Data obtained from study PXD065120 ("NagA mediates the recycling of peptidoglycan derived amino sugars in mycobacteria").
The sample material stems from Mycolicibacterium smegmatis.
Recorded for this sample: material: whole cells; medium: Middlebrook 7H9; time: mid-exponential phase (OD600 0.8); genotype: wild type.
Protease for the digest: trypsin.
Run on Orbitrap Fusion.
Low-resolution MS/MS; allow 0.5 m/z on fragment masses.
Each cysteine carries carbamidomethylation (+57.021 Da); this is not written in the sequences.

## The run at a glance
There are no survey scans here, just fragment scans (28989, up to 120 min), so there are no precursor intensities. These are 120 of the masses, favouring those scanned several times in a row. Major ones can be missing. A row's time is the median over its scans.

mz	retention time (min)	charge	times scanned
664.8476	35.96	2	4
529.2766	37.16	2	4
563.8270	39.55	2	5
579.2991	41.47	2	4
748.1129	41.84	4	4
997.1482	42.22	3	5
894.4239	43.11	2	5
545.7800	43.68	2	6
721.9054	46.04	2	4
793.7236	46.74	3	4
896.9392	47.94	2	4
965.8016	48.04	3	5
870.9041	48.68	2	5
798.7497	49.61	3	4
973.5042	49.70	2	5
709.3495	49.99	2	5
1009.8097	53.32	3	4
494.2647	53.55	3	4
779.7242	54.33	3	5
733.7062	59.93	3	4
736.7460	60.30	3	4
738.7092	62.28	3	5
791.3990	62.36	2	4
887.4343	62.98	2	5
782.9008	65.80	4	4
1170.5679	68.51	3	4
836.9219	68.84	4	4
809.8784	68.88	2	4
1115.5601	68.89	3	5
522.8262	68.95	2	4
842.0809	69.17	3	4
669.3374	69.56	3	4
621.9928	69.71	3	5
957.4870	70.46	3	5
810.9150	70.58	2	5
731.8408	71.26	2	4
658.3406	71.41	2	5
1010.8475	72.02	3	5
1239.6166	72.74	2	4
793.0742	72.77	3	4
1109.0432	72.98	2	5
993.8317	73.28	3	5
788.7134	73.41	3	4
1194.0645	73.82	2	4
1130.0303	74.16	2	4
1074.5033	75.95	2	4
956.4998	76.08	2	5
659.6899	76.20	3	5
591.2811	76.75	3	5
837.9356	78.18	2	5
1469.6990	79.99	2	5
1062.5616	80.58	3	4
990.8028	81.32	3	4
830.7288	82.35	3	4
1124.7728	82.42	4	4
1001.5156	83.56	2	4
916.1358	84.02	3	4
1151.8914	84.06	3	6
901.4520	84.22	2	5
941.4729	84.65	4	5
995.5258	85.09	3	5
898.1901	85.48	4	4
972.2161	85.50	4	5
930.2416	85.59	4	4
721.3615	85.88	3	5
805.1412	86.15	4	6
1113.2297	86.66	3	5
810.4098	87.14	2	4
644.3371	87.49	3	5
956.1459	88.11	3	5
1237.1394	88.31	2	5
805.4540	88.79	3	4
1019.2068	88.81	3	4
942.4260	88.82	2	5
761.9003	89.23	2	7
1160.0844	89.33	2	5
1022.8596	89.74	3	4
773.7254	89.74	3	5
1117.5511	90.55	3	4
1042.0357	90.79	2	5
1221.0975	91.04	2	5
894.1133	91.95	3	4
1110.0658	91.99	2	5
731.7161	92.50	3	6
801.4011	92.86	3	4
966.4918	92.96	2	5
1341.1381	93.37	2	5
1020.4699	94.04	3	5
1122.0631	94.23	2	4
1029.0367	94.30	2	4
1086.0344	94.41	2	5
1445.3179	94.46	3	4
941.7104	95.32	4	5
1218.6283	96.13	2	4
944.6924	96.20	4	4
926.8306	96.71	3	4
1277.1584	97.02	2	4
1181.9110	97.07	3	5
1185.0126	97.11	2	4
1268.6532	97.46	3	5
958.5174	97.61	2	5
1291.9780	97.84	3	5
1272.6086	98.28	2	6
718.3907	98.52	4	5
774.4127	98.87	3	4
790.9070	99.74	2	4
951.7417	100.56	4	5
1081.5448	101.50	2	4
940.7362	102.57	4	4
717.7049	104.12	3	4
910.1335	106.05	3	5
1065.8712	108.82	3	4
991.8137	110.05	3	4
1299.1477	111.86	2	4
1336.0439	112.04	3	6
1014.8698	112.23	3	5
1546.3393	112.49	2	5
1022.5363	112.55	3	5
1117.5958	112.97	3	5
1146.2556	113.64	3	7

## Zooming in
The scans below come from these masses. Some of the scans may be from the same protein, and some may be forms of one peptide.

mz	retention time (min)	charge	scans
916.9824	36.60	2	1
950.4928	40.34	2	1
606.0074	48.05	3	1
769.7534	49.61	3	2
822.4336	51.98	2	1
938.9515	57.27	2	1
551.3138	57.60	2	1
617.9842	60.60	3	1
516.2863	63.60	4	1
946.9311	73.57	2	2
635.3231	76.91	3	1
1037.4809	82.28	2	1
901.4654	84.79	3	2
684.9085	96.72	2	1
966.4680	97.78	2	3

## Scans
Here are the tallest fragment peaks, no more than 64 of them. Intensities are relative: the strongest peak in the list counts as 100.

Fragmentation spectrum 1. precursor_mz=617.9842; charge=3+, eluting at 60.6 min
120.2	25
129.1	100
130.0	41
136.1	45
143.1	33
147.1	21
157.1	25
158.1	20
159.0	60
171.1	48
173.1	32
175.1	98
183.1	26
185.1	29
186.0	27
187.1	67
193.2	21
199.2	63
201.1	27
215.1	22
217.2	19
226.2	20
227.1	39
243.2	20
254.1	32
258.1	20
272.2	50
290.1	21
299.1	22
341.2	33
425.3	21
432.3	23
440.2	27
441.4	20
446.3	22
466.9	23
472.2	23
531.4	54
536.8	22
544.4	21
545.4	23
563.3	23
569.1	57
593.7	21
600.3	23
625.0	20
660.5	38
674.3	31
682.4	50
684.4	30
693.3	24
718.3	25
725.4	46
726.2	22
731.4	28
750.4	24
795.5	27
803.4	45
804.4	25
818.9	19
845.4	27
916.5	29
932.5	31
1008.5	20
Annotated peaks: 175.1 y1, 185.1 y3^2+, 440.2 y4, 682.4 y6, 795.5 y7, 932.5 y8, 466.9 y8^2+, 725.4 y13^2+, 290.1 b3, 171.1 b2-H2O, 569.1 y10^2+ or y5
Sequence: STTIEALGM(+15.99)HLIEAGHR
Estimated confidence: 99%

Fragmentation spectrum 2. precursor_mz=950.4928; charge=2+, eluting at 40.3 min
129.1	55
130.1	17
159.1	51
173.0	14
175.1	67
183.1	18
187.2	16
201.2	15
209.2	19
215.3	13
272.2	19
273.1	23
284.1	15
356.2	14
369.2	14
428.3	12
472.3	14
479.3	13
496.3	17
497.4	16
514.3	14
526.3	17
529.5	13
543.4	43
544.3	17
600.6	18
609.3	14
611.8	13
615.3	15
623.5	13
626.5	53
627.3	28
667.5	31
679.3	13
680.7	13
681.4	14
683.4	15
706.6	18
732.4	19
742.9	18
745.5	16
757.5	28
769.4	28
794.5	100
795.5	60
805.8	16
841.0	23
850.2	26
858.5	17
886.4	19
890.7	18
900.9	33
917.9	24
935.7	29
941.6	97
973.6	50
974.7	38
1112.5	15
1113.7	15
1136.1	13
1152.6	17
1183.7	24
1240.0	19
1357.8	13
Annotated peaks: 175.1 y1, 543.4 y5, 273.1 b3, 514.3 b6, 858.5 b9, 1357.8 b13, 428.3 y4-H2O, 526.3 y5-NH3, 681.4 y6-H2O, 769.4 y7-NH3, 1112.5 y10-NH3, 369.2 b4-NH3, 496.3 b6-H2O, 683.4 b7-NH3, 1183.7 b12-H2O or y11-NH3, 941.6 precursor-H2O^2+, 159.1 immonium W, 544.3 y5 isotope
Sequence: GSQLGAWASQQSRPIASR
Estimated confidence: 90%

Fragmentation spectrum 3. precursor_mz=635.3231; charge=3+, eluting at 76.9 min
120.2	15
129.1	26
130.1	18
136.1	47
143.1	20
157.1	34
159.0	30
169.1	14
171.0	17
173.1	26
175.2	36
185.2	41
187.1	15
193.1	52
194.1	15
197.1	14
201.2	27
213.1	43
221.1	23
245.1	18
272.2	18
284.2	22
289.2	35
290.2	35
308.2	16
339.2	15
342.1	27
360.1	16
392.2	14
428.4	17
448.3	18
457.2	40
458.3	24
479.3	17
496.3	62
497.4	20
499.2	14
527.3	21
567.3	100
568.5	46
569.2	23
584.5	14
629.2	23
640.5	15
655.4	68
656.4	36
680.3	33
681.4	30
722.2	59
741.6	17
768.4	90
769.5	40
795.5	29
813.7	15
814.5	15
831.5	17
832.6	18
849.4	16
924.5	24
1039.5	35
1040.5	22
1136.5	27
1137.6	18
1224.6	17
Annotated peaks: 175.2 y1, 496.3 y4, 567.3 y5, 284.2 y5^2+, 680.3 y6, 795.5 y7, 924.5 y8, 1039.5 y9, 1136.5 y10, 569.2 y10^2+, 499.2 b4, 655.4 b6, 768.4 b7, 1224.6 b11, 157.1 y1-H2O, 120.2 immonium F, 159.0 immonium W, 497.4 y4 isotope, 568.5 y5 isotope, 656.4 b6 isotope, 769.5 b7 isotope, 1040.5 y9 isotope, 1137.6 y10 isotope
Sequence: KPWSGVIPDEDLASFSR
Estimated confidence: 99%

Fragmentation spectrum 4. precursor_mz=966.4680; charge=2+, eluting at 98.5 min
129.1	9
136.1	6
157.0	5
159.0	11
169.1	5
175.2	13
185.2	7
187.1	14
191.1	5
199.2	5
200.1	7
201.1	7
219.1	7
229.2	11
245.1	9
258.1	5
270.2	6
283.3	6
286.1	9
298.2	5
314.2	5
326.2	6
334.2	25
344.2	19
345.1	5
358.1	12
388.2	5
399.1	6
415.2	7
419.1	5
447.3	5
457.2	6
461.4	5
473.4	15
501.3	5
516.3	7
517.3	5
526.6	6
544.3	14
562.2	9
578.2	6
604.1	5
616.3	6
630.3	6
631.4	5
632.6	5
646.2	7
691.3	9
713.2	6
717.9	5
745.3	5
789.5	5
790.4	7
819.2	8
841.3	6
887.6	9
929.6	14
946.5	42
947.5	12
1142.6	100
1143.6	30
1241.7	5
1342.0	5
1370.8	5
Annotated peaks: 175.2 y1, 946.5 y8, 1142.6 y10, 1241.7 y11, 1370.8 y12, 219.1 b2, 334.2 b3, 447.3 b4, 562.2 b5, 691.3 b6, 790.4 b7, 887.6 b8, 201.1 b2-H2O, 544.3 b5-H2O, 191.1 a2, 136.1 immonium Y, 159.0 immonium W, 947.5 y8 isotope, 1143.6 y10 isotope
Sequence: FADLDEVPVPPNWGGYR
Estimated confidence: 99%

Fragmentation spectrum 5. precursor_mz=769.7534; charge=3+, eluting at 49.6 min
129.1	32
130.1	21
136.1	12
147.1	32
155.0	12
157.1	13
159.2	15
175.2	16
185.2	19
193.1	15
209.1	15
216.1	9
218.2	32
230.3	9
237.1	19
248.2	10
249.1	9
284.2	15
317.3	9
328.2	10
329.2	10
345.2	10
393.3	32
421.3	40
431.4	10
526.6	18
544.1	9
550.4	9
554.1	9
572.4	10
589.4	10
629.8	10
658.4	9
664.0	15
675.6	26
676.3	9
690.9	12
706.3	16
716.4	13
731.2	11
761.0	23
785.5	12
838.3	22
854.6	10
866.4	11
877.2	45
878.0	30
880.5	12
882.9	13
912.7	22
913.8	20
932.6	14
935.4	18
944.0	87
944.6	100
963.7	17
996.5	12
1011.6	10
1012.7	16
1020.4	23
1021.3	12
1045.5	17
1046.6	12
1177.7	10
Annotated peaks: 147.1 y1, 218.2 y2, 317.3 y3, 159.2 y3^2+, 431.4 y5, 838.3 y17^2+, 944.0 y19^2+, 1012.7 y20^2+, 675.6 y20^3+, 185.2 b2, 284.2 b3, 421.3 b4, 882.9 b17^2+, 1045.5 b21^2+, 129.1 y1-H2O, 157.1 a2, 393.3 a4, 136.1 immonium Y
Sequence: LAVHPDAYIRPSPTSGTLGGVAK
Estimated confidence: 90%

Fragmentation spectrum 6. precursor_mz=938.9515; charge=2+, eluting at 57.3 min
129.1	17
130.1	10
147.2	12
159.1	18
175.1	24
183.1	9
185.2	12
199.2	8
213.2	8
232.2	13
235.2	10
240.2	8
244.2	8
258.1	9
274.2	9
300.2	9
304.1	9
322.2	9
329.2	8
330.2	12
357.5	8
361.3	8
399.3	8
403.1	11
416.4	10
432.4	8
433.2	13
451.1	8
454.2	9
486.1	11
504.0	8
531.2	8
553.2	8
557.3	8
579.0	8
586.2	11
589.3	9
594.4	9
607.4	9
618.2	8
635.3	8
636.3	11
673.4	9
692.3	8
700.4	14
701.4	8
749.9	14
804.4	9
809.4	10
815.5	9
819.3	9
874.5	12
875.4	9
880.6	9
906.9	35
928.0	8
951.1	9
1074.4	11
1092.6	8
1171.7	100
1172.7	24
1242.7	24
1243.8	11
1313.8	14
Annotated peaks: 175.1 y1, 274.2 y2, 403.1 y3, 815.5 y7, 1074.4 y10, 1171.7 y11, 1242.7 y12, 1313.8 y13, 235.2 b2, 322.2 b3, 451.1 b4, 635.3 b6, 700.4 y6-H2O, 304.1 b3-H2O, 433.2 b4-H2O, 607.4 a6, 701.4 y6-H2O isotope, 1172.7 y11 isotope, 1243.8 y12 isotope
Sequence: SM(+15.99)SELAAPGTTPSLDEVR
Estimated confidence: 99%

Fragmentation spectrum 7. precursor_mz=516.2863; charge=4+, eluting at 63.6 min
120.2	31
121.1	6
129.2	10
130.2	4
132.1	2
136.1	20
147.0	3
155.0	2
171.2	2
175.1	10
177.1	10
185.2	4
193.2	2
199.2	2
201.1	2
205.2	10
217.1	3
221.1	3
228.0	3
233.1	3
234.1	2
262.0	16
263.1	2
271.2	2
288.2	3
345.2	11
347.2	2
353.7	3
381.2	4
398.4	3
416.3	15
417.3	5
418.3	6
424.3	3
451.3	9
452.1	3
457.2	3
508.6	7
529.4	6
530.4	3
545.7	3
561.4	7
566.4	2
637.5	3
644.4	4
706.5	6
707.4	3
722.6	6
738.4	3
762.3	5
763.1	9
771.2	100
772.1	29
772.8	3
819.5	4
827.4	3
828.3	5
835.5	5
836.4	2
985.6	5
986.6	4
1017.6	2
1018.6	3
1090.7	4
Annotated peaks: 175.1 y1, 288.2 y2, 451.3 y3, 566.4 y4, 738.4 y6, 835.5 y7, 722.6 y13^2+, 771.2 y14^2+, 205.2 b2, 262.0 b3, 271.2 y2-NH3, 177.1 a2, 120.2 immonium F, 136.1 immonium Y, 452.1 y3 isotope, 836.4 y7 isotope
Sequence: FGGFIPGIRPGKPTADYLR
Estimated confidence: 99%

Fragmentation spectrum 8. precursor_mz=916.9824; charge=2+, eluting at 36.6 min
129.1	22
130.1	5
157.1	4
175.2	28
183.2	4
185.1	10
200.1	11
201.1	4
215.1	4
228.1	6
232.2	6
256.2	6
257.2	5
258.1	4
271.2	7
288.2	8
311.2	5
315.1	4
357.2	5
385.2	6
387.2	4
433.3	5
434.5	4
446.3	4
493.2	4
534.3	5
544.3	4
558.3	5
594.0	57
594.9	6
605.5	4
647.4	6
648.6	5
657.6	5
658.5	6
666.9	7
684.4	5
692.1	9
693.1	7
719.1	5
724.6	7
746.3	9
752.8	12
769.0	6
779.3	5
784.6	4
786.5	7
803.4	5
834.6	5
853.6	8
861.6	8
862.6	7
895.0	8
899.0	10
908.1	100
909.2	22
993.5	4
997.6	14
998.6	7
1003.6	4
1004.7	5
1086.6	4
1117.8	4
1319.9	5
Annotated peaks: 315.1 y3, 803.4 y16^2+, 228.1 b3, 786.5 b8, 1117.8 b11, 129.1 y1-H2O, 200.1 a3 or y2-H2O, 908.1 precursor-H2O^2+
Sequence: IGGIDCAVLFAGSASVPAK
Estimated confidence: 55%
Other possibilities: QVTTTDRDESQALVLR as its M+1 isotope (confidence 25%); other (confidence 20%)

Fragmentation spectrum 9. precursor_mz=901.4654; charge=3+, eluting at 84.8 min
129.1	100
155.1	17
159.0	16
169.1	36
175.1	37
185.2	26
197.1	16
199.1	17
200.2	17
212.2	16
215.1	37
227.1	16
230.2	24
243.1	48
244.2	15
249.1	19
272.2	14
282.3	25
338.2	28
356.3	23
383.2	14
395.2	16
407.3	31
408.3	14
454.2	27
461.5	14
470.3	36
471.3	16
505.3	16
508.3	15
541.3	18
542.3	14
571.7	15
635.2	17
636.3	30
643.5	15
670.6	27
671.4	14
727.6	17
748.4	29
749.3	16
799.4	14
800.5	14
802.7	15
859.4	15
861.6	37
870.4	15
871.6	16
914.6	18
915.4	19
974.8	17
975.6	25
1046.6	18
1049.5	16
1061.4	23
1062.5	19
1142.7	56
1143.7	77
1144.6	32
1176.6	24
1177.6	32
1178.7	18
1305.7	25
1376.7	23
Annotated peaks: 175.1 y1, 407.3 y3, 748.4 y6, 861.6 y7, 1142.7 y10, 635.2 b5, 454.2 b7^2+, 249.1 a2, 749.3 y6 isotope
Sequence: EFDNEDRPLSAGTKPALLIIDMTR
Estimated confidence: 90%

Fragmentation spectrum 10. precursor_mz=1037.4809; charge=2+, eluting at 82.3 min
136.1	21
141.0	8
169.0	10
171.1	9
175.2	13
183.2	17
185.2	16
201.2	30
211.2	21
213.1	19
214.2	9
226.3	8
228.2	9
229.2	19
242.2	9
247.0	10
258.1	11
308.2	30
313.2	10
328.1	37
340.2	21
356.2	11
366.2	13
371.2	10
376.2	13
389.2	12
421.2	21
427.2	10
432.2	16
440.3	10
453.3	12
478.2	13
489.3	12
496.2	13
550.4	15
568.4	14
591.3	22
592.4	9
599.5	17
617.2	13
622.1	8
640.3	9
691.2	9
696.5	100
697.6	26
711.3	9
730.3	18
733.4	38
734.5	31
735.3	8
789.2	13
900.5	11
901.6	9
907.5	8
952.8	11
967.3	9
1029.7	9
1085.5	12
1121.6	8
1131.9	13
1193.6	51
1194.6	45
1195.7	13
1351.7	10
Annotated peaks: 175.2 y1, 478.2 y4, 591.3 y5, 967.3 y8, 1193.6 y10, 1351.7 y12, 789.2 y15^2+, 952.8 y18^2+, 171.1 b2, 389.2 y3-H2O, 592.4 y5 isotope, 1194.6 y10 isotope
Sequence: GIPDDPAGSAPENFDLATMR
Estimated confidence: 90%

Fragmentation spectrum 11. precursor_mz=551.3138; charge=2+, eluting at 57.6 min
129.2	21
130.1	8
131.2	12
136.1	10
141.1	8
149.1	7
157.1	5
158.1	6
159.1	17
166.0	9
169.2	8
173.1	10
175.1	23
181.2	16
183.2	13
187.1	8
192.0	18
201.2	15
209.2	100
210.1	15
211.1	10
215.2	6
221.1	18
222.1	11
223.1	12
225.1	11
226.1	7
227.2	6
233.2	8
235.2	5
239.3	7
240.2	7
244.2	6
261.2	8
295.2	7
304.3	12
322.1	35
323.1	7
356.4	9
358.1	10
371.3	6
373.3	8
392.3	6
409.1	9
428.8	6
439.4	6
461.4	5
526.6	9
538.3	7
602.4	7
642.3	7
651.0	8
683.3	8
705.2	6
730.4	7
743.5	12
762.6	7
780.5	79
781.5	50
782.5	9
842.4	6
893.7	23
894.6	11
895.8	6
Annotated peaks: 175.1 y1, 683.3 y5, 780.5 y6, 893.7 y7, 209.2 b2, 322.1 b3, 157.1 y1-H2O, 158.1 y1-NH3, 304.3 b3-H2O, 181.2 a2, 781.5 y6 isotope, 894.6 y7 isotope
Sequence: AHLPIFFTR
Estimated confidence: 99%

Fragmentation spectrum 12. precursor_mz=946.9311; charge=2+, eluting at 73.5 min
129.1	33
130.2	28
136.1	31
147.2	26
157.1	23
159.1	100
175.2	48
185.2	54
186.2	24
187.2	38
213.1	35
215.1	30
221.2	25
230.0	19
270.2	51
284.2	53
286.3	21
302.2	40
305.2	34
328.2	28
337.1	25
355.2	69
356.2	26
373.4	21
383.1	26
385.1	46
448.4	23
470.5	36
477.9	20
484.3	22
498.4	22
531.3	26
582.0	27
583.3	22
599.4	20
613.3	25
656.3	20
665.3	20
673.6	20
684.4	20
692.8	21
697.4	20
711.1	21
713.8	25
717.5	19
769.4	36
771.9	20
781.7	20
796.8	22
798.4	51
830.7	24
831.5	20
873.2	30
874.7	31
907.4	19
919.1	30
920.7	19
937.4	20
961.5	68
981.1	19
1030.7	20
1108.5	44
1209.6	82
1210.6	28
Annotated peaks: 147.2 y1, 305.2 y3, 583.3 y5, 697.4 y6, 798.4 y7, 961.5 y8, 1108.5 y9, 1209.6 y10, 187.2 b2, 302.2 b3, 684.4 b7, 129.1 y1-H2O, 284.2 b3-H2O, 159.1 a2, 656.3 a7, 136.1 immonium Y, 1210.6 y10 isotope
Sequence: SVDPDGITFYTNYDSAK
Estimated confidence: 99%

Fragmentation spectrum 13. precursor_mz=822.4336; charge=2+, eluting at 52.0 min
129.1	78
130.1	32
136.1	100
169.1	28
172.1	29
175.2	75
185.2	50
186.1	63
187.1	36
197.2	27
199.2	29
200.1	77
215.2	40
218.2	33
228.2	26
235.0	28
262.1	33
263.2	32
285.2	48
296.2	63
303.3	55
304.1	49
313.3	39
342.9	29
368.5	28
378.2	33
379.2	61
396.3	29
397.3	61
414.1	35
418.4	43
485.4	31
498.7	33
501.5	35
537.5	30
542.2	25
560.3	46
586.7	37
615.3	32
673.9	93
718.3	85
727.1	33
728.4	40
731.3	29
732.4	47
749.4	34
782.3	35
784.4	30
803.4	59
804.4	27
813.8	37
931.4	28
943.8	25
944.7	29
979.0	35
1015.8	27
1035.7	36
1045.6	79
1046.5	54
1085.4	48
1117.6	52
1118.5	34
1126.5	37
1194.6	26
Annotated peaks: 218.2 y2, 560.3 y6, 732.4 y8, 803.4 y9, 931.4 y10, 1046.5 y11, 1117.6 y12, 200.1 b2, 313.3 b3, 414.1 b4, 129.1 y1-H2O, 296.2 b3-NH3, 396.3 b4-H2O, 1194.6 b13-H2O, 172.1 a2, 285.2 a3, 813.8 precursor-H2O^2+, 804.4 y9 isotope, 1118.5 y12 isotope
Sequence: QALTLADQATAAGDVAK
Estimated confidence: 99%

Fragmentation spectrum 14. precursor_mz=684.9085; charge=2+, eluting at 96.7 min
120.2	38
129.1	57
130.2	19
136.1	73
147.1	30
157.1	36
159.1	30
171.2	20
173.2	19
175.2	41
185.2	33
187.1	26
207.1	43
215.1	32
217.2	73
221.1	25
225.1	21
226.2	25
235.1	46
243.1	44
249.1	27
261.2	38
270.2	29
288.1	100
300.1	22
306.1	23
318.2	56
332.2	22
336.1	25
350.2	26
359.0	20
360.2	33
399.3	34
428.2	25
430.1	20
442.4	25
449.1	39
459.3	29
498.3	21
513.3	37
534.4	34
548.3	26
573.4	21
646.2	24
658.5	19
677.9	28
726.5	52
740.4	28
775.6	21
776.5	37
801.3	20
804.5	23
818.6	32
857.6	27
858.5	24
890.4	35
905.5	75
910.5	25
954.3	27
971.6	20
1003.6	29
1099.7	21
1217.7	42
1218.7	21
Annotated peaks: 147.1 y1, 261.2 y2, 360.2 y3, 459.3 y4, 857.6 y8, 1099.7 y10, 157.1 b2, 270.2 b3, 399.3 b4, 910.5 b9, 243.1 y2-H2O, 129.1 a2
Sequence: GVLELADVIVVNK
Estimated confidence: 99%

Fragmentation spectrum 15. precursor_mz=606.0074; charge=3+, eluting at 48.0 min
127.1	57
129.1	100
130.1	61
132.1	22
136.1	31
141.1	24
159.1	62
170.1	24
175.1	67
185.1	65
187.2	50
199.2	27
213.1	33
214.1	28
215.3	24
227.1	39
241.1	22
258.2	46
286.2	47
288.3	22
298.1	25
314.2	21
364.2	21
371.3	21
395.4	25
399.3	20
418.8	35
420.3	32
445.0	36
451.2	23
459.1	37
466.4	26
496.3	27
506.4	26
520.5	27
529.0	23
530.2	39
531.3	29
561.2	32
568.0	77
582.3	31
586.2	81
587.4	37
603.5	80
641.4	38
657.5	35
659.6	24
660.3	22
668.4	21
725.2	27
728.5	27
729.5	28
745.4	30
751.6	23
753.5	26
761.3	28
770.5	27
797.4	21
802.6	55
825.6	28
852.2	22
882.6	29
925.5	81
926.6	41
Annotated peaks: 175.1 y1, 745.4 y7, 882.6 y8, 568.0 y10^2+, 603.5 y11^2+, 660.3 y12^2+, 802.6 y15^2+, 852.2 y16^2+, 213.1 b2, 314.2 b3, 185.1 a2, 286.2 a3
Sequence: LVTALLAHDHDVVVASR
Estimated confidence: 99%

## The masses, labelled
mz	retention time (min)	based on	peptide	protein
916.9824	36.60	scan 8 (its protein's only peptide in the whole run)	IGGIDCAVLFAGSASVPAK (uncertain)	Metallo-beta-lactamase domain-containing protein (I7G7W1), if the peptide is right (rests on one peptide)
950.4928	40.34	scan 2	GSQLGAWASQQSRPIASR	pdxH
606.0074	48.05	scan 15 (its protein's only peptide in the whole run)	LVTALLAHDHDVVVASR	Oxidoreductase (A0R2P7) (rests on one peptide)
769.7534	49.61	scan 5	LAVHPDAYIRPSPTSGTLGGVAK	LAO/AO transport system ATPase (I7FLE2)
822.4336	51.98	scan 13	QALTLADQATAAGDVAK	35 kDa protein (A0QVU2)
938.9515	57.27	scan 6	SM(+15.99)SELAAPGTTPSLDEVR	35 kDa protein (A0QVU2)
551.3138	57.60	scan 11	AHLPIFFTR	Isochorismatase hydrolase (I7FGE6)
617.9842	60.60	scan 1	STTIEALGM(+15.99)HLIEAGHR	LAO/AO transport system ATPase (I7FLE2)
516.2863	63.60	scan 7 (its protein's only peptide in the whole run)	FGGFIPGIRPGKPTADYLR	secY (rests on one peptide)
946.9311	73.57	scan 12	SVDPDGITFYTNYDSAK	pdxH
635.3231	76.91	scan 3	KPWSGVIPDEDLASFSR	Isochorismatase hydrolase (I7FGE6)
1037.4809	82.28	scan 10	GIPDDPAGSAPENFDLATMR	pdxH
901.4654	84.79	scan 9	EFDNEDRPLSAGTKPALLIIDMTR	Isochorismatase hydrolase (I7FGE6)
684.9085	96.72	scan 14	GVLELADVIVVNK	LAO/AO transport system ATPase (I7FLE2)
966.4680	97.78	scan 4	FADLDEVPVPPNWGGYR	pdxH

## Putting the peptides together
- Scans 1, 5 and 14: 3 peptides of LAO/AO transport system ATPase (MSMEI_3079, I7FLE2). These scans cover residues 67-83, 110-132 and 188-200 of its 325 residues.
- Scans 2, 4, 10 and 12: 4 peptides of Pyridoxine/pyridoxamine 5'-phosphate oxidase (pdxH, A0R420). These scans cover residues 2-21, 88-104, 151-168 and 182-198 of its 230 residues.
- Scans 3, 9 and 11: 3 peptides of Isochorismatase hydrolase (MSMEI_4027, I7FGE6). These scans cover residues 20-60 and 92-100 of its 252 residues.
- Scans 6 and 13: 2 peptides of 35 kDa protein (MSMEG_2695, A0QVU2). These scans cover residues 78-94 and 173-190 of its 279 residues.